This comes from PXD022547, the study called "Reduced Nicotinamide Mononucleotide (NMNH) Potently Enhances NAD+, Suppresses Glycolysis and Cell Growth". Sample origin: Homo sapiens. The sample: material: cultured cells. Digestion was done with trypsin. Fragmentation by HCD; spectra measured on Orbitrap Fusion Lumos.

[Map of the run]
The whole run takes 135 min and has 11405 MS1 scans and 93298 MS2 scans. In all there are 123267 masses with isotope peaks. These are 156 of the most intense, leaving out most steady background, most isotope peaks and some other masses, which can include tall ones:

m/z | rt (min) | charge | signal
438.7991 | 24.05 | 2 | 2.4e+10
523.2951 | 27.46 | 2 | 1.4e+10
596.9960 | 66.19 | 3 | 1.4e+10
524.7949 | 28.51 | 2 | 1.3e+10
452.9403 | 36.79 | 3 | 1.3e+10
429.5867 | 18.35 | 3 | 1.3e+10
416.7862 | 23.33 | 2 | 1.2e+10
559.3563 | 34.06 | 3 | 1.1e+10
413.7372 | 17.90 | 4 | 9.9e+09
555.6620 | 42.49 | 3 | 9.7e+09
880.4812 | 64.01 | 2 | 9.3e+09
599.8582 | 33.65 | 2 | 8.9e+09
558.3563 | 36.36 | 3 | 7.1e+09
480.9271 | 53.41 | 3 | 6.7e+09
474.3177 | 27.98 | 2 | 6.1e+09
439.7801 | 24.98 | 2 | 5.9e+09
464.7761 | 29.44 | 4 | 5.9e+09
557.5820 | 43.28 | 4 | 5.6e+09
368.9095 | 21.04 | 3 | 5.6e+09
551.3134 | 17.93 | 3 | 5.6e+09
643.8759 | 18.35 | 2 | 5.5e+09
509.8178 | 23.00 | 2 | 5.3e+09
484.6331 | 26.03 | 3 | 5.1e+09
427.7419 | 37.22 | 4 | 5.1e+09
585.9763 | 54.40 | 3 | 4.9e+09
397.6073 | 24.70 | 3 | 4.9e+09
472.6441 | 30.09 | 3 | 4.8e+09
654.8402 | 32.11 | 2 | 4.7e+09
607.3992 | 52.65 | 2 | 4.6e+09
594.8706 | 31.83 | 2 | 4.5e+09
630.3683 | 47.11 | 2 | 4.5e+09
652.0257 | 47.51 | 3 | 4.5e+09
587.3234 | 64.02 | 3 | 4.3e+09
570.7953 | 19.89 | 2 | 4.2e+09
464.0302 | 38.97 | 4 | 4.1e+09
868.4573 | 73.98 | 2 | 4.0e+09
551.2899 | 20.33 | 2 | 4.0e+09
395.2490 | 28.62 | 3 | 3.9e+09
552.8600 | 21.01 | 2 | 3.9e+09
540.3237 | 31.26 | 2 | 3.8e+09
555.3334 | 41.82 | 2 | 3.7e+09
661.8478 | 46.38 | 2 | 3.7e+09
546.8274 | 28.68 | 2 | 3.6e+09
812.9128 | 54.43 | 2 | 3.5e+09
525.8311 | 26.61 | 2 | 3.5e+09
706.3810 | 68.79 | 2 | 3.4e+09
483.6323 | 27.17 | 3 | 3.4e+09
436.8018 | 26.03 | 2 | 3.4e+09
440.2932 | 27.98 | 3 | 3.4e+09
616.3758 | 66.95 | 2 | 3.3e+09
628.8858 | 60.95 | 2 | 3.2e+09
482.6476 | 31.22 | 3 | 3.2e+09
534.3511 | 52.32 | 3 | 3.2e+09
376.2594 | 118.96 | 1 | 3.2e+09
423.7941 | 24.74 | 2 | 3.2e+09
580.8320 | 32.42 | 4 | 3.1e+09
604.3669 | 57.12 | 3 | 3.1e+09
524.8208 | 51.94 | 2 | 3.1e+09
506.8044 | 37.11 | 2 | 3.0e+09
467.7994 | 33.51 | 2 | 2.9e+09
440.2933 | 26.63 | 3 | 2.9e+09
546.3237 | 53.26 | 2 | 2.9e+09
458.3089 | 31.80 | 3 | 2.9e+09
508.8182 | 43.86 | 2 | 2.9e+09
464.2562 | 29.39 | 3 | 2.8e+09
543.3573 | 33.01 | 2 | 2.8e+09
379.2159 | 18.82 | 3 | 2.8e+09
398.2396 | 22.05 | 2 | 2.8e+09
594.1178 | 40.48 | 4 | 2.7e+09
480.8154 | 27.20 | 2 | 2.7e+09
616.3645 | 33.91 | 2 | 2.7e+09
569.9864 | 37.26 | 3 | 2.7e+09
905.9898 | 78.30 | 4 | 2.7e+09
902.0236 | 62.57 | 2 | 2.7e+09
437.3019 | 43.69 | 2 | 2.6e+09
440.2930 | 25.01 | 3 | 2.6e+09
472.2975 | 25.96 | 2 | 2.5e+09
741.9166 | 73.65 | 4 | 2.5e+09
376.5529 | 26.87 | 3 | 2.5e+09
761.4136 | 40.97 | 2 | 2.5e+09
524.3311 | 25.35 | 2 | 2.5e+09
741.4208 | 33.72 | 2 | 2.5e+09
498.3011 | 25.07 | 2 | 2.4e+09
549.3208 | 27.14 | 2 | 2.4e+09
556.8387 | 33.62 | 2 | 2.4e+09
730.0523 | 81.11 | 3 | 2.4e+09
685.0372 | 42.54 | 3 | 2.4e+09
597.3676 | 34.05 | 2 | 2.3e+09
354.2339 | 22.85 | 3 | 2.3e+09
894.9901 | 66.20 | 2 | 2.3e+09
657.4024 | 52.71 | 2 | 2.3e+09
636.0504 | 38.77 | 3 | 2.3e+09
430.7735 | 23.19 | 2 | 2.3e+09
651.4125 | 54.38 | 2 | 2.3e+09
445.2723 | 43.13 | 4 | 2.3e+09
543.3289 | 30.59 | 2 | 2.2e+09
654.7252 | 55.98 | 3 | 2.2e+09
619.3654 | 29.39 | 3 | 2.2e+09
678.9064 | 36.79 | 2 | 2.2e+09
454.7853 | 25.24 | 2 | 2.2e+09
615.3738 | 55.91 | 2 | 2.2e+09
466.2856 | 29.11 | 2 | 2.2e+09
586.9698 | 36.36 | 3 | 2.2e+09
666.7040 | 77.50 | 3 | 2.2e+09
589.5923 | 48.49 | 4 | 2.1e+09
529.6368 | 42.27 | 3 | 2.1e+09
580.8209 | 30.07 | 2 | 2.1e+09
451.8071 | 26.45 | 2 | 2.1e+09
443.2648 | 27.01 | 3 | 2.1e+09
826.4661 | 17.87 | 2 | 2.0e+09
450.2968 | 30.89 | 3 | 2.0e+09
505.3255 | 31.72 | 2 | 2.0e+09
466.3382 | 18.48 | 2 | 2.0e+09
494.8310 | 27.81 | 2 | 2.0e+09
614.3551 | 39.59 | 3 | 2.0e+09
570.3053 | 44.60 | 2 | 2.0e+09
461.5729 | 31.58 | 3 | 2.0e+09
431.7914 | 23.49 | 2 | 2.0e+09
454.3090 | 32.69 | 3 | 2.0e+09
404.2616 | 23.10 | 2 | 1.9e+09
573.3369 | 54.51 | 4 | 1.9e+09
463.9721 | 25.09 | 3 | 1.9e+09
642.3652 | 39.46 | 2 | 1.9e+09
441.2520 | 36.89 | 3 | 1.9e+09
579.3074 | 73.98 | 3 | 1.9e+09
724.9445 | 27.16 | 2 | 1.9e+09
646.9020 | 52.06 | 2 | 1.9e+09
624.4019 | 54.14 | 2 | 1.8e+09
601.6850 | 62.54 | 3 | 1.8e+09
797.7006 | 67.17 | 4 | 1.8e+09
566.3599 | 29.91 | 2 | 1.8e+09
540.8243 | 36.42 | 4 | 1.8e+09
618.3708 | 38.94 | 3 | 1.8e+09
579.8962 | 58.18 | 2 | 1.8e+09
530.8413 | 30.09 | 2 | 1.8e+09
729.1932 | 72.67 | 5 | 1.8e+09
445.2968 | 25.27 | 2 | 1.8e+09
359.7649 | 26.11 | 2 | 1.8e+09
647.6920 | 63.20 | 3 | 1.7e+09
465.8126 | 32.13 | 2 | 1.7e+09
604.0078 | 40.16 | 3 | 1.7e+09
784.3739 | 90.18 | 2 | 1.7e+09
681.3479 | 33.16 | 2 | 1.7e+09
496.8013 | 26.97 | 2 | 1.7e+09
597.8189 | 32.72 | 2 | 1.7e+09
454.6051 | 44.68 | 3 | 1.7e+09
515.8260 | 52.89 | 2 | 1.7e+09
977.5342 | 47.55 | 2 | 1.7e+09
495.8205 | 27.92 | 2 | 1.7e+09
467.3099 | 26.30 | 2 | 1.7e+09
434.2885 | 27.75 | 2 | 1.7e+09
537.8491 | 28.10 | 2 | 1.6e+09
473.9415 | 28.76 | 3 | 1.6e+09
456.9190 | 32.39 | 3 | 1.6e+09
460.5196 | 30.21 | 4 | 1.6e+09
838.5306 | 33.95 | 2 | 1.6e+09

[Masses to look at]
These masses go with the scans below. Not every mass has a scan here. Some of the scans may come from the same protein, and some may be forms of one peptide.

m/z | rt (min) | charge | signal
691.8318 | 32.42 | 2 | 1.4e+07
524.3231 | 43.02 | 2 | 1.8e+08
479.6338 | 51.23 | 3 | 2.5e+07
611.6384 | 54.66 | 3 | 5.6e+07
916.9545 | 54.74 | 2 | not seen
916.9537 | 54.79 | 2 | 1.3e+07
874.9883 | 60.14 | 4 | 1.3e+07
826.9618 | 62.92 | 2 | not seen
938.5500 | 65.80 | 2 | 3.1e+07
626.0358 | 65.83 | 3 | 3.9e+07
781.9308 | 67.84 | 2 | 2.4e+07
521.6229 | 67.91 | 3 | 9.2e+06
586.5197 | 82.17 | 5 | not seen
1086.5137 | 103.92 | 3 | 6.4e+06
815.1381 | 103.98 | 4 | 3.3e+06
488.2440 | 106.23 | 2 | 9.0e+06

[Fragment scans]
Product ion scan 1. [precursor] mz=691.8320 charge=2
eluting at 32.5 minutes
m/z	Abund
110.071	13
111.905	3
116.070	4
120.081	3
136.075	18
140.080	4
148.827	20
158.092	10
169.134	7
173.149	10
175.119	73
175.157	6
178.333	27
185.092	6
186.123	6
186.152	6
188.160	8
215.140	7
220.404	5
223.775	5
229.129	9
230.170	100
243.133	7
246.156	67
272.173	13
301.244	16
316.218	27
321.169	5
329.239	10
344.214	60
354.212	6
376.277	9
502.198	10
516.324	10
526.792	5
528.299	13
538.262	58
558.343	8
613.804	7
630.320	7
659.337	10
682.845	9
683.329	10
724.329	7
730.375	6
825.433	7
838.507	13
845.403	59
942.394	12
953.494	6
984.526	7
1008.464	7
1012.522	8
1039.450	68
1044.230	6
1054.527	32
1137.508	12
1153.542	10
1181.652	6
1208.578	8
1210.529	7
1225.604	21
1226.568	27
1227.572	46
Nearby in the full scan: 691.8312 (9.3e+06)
Annotated peaks: 136.075 is imm. Y | 158.092 is y1-NH3 | 175.119 is y1 | 185.092 is int(PS) | 229.129 is y2-NH3 | 230.170 is intact tag | 246.156 is y2 | 316.218 is a1 | 344.214 is b1 | 502.198 is int(PSMAD) | 528.299 is b3 | 538.262 is y4 | 659.337 is b4 | 724.329 is y6 | 730.375 is b5 | 845.403 is b6 | 942.394 is y8 | 1008.464 is b7 | 1039.450 is y9 | 1137.508 is b8
Putative peptide: [TMT6plex]-NPSMADYEAR
Match confidence: 0.99
Runners-up: none found
From: E3 ubiquitin-protein ligase XIAP (XIAP, P98170)

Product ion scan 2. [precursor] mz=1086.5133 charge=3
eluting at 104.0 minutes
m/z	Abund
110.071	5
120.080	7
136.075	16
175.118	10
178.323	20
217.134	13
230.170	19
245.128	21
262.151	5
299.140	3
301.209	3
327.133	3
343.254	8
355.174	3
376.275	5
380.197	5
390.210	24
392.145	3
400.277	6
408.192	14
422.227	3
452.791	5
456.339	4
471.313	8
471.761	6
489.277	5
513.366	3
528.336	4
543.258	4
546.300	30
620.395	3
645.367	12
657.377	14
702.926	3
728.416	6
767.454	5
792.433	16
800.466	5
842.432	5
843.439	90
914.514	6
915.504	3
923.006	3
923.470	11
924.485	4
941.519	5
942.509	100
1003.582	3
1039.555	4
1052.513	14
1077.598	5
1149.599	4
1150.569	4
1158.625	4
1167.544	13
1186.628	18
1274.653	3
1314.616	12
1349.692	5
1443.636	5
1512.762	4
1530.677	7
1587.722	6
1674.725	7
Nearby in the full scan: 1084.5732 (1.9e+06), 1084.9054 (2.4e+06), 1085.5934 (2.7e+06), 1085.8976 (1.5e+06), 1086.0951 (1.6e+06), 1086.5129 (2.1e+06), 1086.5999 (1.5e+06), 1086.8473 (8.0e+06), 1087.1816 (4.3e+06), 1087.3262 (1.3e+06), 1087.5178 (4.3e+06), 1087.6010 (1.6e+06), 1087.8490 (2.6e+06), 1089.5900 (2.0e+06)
Annotated peaks: 120.080 is imm. F | 136.075 is imm. Y | 175.118 is y1 | 230.170 is intact tag | 245.128 is y2-NH3 | 262.151 is y2 | 299.140 is int(YY-CO) | 301.209 is b1 | 327.133 is int(YY) | 390.210 is y4 | 392.145 is int(EFD) | 400.277 is b2 | 408.192 is int(PFY) | 471.313 is b3 | 489.277 is y5 | 528.336 is b4 | 546.300 is y6 | 645.367 is y7 | 657.377 is b5 | 728.416 is b6 | 792.433 is y8 | 843.439 is b7 | 914.514 is a8 | 923.470 is y9 | 924.485 is b8-H2O | 942.509 is b8 | 1039.555 is b9 | 1052.513 is y10 | 1167.544 is y11 | 1186.628 is b10 | 1314.616 is y12 | 1349.692 is b11 | 1443.636 is y13 | 1512.762 is b12 | 1530.677 is y14 | 1587.722 is y15 | 1674.725 is y16
Putative peptide: [TMT6plex]-AVAGEADVPFYYASGSEFDEMFVGVGASR
Match confidence: 0.99
Runners-up: none found
From: ATP-dependent zinc metalloprotease YME1L1 (YME1L1, Q96TA2)

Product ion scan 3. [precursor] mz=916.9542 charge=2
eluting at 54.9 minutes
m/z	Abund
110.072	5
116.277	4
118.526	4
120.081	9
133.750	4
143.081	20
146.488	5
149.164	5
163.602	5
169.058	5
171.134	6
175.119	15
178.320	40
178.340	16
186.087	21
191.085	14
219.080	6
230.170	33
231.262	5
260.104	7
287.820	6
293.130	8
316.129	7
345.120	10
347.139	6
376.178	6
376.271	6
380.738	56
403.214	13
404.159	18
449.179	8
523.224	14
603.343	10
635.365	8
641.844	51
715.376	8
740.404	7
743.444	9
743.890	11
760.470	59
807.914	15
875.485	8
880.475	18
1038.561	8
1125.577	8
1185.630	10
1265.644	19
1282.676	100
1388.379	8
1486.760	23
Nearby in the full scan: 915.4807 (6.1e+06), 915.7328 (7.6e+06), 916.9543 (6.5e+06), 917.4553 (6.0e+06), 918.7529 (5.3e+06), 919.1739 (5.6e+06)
Annotated peaks: 120.081 is imm. F | 175.119 is y1 | 186.087 is int(QG) | 191.085 is a2 | 219.080 is b2 | 230.170 is intact tag | 347.139 is b3 | 403.214 is y3 | 404.159 is b4 | 641.844 is y8(2+) | 715.376 is y9(2+) | 743.444 is y4-NH3 | 743.890 is y10(2+) | 760.470 is y4 | 807.914 is y11(2+) | 875.485 is y5 | 880.475 is int(PFYDK[TMT6plex]) | 1038.561 is y6 | 1185.630 is y7 | 1265.644 is y8-NH3 | 1282.676 is y8 | 1486.760 is y10
Putative peptide: SMQGFPFYDK[TMT6plex]PMR
Match confidence: 0.99
Runners-up: none found
From: U1 small nuclear ribonucleoprotein A (SNRPA, P09012)

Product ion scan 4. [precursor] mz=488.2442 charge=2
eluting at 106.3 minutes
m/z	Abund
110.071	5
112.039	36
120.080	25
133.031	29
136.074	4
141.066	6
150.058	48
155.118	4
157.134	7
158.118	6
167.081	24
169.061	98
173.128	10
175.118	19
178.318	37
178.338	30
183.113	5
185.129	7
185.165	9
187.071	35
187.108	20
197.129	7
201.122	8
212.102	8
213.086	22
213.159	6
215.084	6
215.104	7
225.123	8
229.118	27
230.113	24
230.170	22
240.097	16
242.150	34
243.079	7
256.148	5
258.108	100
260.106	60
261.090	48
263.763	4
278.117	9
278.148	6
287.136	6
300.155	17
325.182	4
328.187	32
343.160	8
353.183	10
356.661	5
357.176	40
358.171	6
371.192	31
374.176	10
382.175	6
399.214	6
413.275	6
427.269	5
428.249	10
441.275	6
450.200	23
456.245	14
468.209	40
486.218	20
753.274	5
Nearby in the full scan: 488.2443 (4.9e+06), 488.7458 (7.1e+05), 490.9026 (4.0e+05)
Annotated peaks: none
Putative peptide: unassigned

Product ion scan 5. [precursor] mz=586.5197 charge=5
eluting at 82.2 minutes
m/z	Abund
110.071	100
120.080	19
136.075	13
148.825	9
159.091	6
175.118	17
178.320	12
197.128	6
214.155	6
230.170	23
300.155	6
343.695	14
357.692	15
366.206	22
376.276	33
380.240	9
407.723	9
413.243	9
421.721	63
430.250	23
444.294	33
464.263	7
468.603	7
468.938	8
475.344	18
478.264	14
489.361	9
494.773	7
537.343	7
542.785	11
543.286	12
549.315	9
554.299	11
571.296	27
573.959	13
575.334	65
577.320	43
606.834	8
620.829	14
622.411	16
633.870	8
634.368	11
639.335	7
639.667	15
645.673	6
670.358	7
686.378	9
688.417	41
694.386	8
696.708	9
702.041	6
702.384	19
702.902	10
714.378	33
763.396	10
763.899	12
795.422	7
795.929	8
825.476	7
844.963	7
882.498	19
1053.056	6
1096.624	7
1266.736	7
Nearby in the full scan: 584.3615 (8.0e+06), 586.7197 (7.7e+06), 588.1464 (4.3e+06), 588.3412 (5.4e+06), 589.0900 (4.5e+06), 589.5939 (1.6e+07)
Annotated peaks: 110.071 is imm. H | 120.080 is imm. F | 175.118 is y1 | 230.170 is intact tag | 300.155 is int(IEG) | 357.692 is b4(2+) | 413.243 is y7(2+) | 421.721 is b5(2+) | 430.250 is b2 | 444.294 is y4 | 468.603 is y13(3+) | 468.938 is y13(3+) iso1 | 478.264 is b6(2+) | 542.785 is b7(2+) | 543.286 is b7(2+) iso1 | 571.296 is b8(2+) | 573.959 is b14(3+) | 575.334 is y5 | 577.320 is b3 | 620.829 is b9(2+) | 633.870 is y12(2+) | 634.368 is y12(2+) iso1 | 670.358 is b10(2+) | 686.378 is a4 | 688.417 is y6 | 702.041 is b18(3+) | 714.378 is b4 | 763.396 is b12(2+) | 763.899 is b12(2+) iso1 | 825.476 is y7 | 844.963 is y16(2+) | 882.498 is y8 | 1096.624 is y10 | 1266.736 is y12
Putative peptide: [TMT6plex]-AEFHQIEGVVADHGLTLGHLMGVLR
Match confidence: 0.99
Runners-up: none found
From: Phenylalanine--tRNA ligase alpha subunit (FARSA, Q9Y285)

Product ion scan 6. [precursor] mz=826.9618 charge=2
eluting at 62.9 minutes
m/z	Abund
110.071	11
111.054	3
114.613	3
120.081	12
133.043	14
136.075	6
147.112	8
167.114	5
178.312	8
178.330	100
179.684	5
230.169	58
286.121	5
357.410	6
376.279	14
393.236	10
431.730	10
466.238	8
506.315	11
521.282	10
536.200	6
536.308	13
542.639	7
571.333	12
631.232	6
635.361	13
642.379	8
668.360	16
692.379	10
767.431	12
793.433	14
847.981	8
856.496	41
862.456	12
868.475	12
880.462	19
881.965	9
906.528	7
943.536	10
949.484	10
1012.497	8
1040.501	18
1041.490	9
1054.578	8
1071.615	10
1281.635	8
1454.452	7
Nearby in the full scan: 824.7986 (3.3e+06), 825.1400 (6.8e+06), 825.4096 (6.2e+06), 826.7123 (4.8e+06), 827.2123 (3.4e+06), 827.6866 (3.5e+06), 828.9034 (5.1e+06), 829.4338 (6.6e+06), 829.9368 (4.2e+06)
Annotated peaks: none
Putative peptide: no reliable match

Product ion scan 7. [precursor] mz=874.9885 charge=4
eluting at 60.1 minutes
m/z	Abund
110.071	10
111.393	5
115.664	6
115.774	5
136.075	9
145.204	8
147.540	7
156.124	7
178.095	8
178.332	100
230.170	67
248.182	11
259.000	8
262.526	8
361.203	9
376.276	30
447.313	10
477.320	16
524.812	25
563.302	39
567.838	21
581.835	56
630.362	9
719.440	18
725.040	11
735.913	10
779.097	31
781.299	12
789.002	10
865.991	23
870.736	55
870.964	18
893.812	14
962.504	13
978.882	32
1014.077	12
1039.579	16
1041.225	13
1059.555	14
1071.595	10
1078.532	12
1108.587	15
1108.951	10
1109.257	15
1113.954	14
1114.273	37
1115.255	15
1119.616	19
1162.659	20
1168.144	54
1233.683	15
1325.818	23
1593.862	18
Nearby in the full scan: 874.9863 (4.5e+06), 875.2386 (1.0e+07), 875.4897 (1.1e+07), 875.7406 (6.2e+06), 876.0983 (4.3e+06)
Annotated peaks: 230.170 is intact tag | 376.276 is y1 | 477.320 is y2 | 524.812 is b5(2+) | 563.302 is b3 | 581.835 is b6(2+) | 630.362 is b7(2+) | 735.913 is b9(2+) | 779.097 is y19(3+) | 870.736 is prec-NH3(4+) | 893.812 is b20(3+) | 978.882 is y22(3+) | 1014.077 is y16(2+) | 1041.225 is b24(3+) | 1119.616 is y18(2+) | 1162.659 is b6 | 1168.144 is y19(2+) | 1325.818 is y10
Putative peptide: [TMT6plex]-FADQK[TMT6plex]NPPNQSSNERPPSLLVIETK[TMT6plex]
Match confidence: 0.90
Runners-up: none found
From: U2 snRNP-associated SURP motif-containing protein (U2SURP, O15042)

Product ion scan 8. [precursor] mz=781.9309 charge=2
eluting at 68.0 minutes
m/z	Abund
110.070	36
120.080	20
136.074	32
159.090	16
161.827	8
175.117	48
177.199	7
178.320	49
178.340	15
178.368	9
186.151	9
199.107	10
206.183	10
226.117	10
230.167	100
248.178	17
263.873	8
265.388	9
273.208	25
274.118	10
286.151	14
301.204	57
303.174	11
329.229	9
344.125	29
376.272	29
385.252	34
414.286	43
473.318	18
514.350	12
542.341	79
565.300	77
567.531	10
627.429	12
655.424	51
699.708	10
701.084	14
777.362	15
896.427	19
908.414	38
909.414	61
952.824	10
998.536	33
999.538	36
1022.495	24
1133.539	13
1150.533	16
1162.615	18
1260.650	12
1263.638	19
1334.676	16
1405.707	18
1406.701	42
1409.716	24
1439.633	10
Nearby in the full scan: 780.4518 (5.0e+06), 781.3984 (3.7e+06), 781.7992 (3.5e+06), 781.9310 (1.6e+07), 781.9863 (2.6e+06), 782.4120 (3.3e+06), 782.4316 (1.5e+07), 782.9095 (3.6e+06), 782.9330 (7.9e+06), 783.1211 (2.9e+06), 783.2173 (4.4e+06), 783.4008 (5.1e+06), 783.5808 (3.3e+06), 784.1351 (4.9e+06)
Annotated peaks: 136.074 is imm. Y | 175.117 is y1 | 230.167 is intact tag | 273.208 is a1 | 286.151 is y2-NH3 | 301.204 is b1 | 303.174 is y2 | 344.125 is int(PMD) | 414.286 is b2 | 514.350 is a3 | 542.341 is b3 | 565.300 is y4 | 627.429 is a4 | 655.424 is b4 | 908.414 is y7 | 998.536 is b7 | 999.538 is b7 iso1 | 1260.650 is b9
Putative peptide: [TMT6plex]-ALQLPMDYVQR
Match confidence: 0.99
Runners-up: none found
From: Phenylalanine--tRNA ligase alpha subunit (FARSA, Q9Y285)

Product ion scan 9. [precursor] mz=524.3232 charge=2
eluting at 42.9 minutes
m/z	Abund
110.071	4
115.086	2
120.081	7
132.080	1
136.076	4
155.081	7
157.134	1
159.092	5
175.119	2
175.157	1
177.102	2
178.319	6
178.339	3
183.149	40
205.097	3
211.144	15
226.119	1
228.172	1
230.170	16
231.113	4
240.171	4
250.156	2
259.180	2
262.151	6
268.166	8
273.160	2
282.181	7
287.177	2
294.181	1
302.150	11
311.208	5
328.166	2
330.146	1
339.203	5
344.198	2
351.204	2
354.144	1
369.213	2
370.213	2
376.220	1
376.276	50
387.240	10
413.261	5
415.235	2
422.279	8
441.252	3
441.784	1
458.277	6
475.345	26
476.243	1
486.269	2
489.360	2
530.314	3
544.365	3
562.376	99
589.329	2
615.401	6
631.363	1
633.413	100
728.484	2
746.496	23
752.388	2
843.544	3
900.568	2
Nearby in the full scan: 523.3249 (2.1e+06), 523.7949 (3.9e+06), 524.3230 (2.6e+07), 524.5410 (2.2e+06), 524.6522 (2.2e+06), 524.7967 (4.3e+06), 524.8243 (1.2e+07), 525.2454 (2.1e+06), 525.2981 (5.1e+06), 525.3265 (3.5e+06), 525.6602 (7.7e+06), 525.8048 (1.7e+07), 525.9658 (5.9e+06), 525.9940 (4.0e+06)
Annotated peaks: 120.081 is imm. F | 155.081 is int(GP) | 177.102 is a2 | 183.149 is int(PL-CO) | 205.097 is b2 | 211.144 is int(PL) | 230.170 is intact tag | 268.166 is int(GPL) | 282.181 is int(PLA) | 302.150 is b3 | 339.203 is int(GPLA) | 369.213 is int(PLAS) | 376.276 is y1 | 387.240 is a4 | 415.235 is b4 | 422.279 is y6(2+) | 441.784 is y7-H2O(2+) | 458.277 is a5 | 475.345 is y2 | 486.269 is b5 | 544.365 is y3-H2O | 562.376 is y3 | 615.401 is y4-H2O | 633.413 is y4 | 728.484 is y5-H2O | 746.496 is y5 | 843.544 is y6 | 900.568 is y7
Putative peptide: FGPLASVK[TMT6plex]
Match confidence: 0.99
Runners-up: none found
From: U2 snRNP-associated SURP motif-containing protein (U2SURP, O15042)

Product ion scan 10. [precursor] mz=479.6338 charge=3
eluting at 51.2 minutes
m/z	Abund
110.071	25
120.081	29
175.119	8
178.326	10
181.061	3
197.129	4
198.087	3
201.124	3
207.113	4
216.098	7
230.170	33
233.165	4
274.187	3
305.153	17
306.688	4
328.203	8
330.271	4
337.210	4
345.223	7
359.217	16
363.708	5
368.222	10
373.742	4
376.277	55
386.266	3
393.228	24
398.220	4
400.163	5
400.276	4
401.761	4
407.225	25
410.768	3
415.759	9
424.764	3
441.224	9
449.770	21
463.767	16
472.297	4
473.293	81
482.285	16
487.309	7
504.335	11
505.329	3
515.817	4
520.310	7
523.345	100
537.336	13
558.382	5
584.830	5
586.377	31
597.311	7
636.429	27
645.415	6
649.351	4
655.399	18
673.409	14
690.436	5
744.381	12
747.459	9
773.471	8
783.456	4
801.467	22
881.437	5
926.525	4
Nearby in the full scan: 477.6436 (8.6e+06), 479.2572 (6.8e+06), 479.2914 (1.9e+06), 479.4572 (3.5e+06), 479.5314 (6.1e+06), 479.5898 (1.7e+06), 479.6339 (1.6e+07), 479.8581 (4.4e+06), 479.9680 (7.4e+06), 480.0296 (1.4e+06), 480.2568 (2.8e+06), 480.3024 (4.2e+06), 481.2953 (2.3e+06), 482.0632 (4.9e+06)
Annotated peaks: 120.081 is imm. F | 230.170 is intact tag | 328.203 is b4-NH3(2+) | 330.271 is a1 | 376.277 is y1 | 523.345 is y2 | 636.429 is y3 | 655.399 is b4-NH3 | 747.459 is y4-H2O | 773.471 is a5 | 783.456 is b5-H2O | 801.467 is b5
Putative peptide: [TMT6plex]-KSNLELFK[TMT6plex]
Match confidence: 0.30
Runners-up: K[TMT6plex]SNLELFK[TMT6plex] (0.15)
Same sequence; the site is what is uncertain.
From: U2 snRNP-associated SURP motif-containing protein (U2SURP, O15042), if the peptide is right

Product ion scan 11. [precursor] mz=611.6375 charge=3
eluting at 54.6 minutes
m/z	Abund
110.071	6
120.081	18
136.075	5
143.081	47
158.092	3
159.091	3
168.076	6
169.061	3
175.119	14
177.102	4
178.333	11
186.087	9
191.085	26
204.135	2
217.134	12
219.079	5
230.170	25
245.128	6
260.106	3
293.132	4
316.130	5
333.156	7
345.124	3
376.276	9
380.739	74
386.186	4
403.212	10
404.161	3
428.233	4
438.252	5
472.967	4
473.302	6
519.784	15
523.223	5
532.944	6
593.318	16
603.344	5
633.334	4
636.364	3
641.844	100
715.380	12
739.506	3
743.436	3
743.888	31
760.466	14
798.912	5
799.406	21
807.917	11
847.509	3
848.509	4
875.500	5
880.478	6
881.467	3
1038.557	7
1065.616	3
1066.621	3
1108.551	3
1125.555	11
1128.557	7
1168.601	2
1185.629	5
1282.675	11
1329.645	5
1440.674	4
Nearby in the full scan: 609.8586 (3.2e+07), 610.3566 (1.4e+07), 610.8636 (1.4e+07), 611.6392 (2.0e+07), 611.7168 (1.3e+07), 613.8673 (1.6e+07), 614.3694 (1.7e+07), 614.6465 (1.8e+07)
Same neutral mass as scan 3, at another charge and at about the same time. The peaks in common include scan 3's y5, y6, y7, y8, y8(2+), y9(2+), y10(2+) and y11(2+).
Annotated peaks: 120.081 is imm. F | 136.075 is imm. Y | 158.092 is y1-NH3 | 175.119 is y1 | 186.087 is int(QG) | 191.085 is a2 | 217.134 is int(FP-CO) | 219.079 is b2 | 230.170 is intact tag | 245.128 is int(FP) | 260.106 is int(MQ) | 333.156 is int(QGF) | 380.739 is y4(2+) | 386.186 is y3-NH3 | 403.212 is y3 | 404.161 is b4 | 438.252 is y5(2+) | 519.784 is y6(2+) | 593.318 is y7(2+) | 633.334 is y8-NH3(2+) | 641.844 is y8(2+) | 715.380 is y9(2+) | 743.436 is y4-NH3 | 743.888 is y10(2+) | 760.466 is y4 | 798.912 is y11-H2O(2+) | 799.406 is y11-NH3(2+) | 807.917 is y11(2+) | 875.500 is y5 | 880.478 is int(PFYDK[TMT6plex]) | 1038.557 is y6 | 1168.601 is y7-NH3 | 1185.629 is y7 | 1282.675 is y8
Putative peptide: SMQGFPFYDK[TMT6plex]PMR
Match confidence: 0.99
Runners-up: none found
From: U1 small nuclear ribonucleoprotein A (SNRPA, P09012)

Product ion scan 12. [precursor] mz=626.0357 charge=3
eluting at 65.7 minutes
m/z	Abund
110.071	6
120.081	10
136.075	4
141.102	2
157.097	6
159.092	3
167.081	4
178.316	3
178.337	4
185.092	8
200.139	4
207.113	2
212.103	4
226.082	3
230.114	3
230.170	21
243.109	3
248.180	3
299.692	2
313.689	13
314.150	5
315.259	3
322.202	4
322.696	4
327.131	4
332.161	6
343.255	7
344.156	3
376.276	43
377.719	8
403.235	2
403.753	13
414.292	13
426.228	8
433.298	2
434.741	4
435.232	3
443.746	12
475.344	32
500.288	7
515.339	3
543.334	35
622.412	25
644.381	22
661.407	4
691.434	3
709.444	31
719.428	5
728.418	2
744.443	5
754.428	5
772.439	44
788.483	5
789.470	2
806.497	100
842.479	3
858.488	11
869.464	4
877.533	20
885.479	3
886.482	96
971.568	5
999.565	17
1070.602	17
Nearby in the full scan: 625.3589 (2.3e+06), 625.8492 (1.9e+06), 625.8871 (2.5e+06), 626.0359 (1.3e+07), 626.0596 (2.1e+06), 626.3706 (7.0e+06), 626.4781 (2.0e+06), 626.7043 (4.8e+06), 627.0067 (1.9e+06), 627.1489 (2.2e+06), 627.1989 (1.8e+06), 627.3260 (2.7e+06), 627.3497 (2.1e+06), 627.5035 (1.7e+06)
Annotated peaks: 120.081 is imm. F | 157.097 is int(PS-CO) | 167.081 is int(PS-H2O) | 185.092 is int(PS) | 212.103 is int(TQ-H2O) | 230.114 is int(TQ) | 230.170 is intact tag | 243.109 is int(QN) | 314.150 is int(PSF-H2O) | 315.259 is a1 | 332.161 is int(PSF) | 343.255 is b1 | 344.156 is int(TQN) | 376.276 is y1 | 403.753 is y5(2+) | 414.292 is b2 | 475.344 is y2 | 515.339 is a3 | 543.334 is b3 | 622.412 is y3 | 644.381 is b4 | 691.434 is y4-H2O | 709.444 is y4 | 744.443 is a5 | 754.428 is b5-H2O | 772.439 is b5 | 788.483 is y5-H2O | 789.470 is y5-NH3 | 806.497 is y5 | 858.488 is a6 | 869.464 is b6-NH3 | 877.533 is y6 | 886.482 is b6 | 971.568 is a7 | 999.565 is b7 | 1070.602 is b8
Putative peptide: [TMT6plex]-LAETQNIAPSFVK[TMT6plex]
Match confidence: 0.99
Runners-up: none found
From: ATP-dependent zinc metalloprotease YME1L1 (YME1L1, Q96TA2)

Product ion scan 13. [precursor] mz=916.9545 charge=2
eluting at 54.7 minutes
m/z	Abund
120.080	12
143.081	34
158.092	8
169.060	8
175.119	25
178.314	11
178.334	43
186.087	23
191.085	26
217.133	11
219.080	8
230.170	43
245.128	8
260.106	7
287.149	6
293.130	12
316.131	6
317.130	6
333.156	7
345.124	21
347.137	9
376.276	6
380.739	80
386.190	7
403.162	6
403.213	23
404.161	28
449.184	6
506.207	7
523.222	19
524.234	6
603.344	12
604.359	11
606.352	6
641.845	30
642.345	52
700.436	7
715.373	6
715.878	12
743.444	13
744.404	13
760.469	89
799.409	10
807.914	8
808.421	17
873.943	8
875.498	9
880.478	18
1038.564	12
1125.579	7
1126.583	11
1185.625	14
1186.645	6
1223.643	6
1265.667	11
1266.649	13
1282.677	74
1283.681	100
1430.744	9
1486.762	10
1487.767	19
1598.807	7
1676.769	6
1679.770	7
The same precursor as scan 3 and at about the same time. The peaks in common include that scan's y5, y6, y7, y8, y8(2+), y9(2+), y10 and y11(2+).
Annotated peaks: 120.080 is imm. F | 158.092 is y1-NH3 | 175.119 is y1 | 191.085 is a2 | 219.080 is b2 | 230.170 is intact tag | 317.130 is int(MQG) | 333.156 is int(QGF) | 347.137 is b3 | 386.190 is y3-NH3 | 403.213 is y3 | 404.161 is b4 | 523.222 is int(PFYD) | 641.845 is y8(2+) | 715.373 is y9(2+) | 743.444 is y4-NH3 | 760.469 is y4 | 799.409 is y11-NH3(2+) | 807.914 is y11(2+) | 875.498 is y5 | 880.478 is int(PFYDK[TMT6plex]) | 1038.564 is y6 | 1185.625 is y7 | 1265.667 is y8-NH3 | 1282.677 is y8 | 1283.681 is y8 iso1 | 1486.762 is y10
Putative peptide: SMQGFPFYDK[TMT6plex]PMR
Match confidence: 0.99
Runners-up: none found
From: U1 small nuclear ribonucleoprotein A (SNRPA, P09012)

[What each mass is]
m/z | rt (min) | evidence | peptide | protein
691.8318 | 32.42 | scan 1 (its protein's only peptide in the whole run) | [TMT6plex]-NPSMADYEAR | XIAP (rests on one peptide)
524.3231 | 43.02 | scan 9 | FGPLASVK[TMT6plex] | U2SURP
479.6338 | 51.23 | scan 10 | [TMT6plex]-KSNLELFK[TMT6plex] (only a guess) | U2SURP, if the peptide is right
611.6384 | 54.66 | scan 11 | SMQGFPFYDK[TMT6plex]PMR | SNRPA
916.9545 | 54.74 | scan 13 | SMQGFPFYDK[TMT6plex]PMR | SNRPA
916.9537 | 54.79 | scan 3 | SMQGFPFYDK[TMT6plex]PMR | SNRPA
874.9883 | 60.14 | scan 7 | [TMT6plex]-FADQK[TMT6plex]NPPNQSSNERPPSLLVIETK[TMT6plex] | U2SURP
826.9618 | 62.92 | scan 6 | unknown | -
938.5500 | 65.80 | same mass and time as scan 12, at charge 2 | [TMT6plex]-LAETQNIAPSFVK[TMT6plex] | YME1L1
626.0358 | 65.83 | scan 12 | [TMT6plex]-LAETQNIAPSFVK[TMT6plex] | YME1L1
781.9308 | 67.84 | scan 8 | [TMT6plex]-ALQLPMDYVQR | FARSA
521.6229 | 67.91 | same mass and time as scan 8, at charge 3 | [TMT6plex]-ALQLPMDYVQR | FARSA
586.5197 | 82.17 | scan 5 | [TMT6plex]-AEFHQIEGVVADHGLTLGHLMGVLR | FARSA
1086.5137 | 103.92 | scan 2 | [TMT6plex]-AVAGEADVPFYYASGSEFDEMFVGVGASR | YME1L1
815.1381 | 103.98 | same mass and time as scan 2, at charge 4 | [TMT6plex]-AVAGEADVPFYYASGSEFDEMFVGVGASR | YME1L1
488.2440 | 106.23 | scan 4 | unknown | -

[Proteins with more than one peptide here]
- Scans 2 and 12: 2 peptides of ATP-dependent zinc metalloprotease YME1L1 (YME1L1, Q96TA2). These scans cover residues 225-237 and 391-419 of its 773 residues.
- Scans 5 and 8: 2 peptides of Phenylalanine--tRNA ligase alpha subunit (FARSA, Q9Y285). These scans cover residues 285-295 and 368-392 of its 508 residues.
- Scans 7 and 9: 2 peptides of U2 snRNP-associated SURP motif-containing protein (U2SURP, O15042). These scans cover residues 164-188 and 297-304 of its 1029 residues. Scan 10 may belong here too.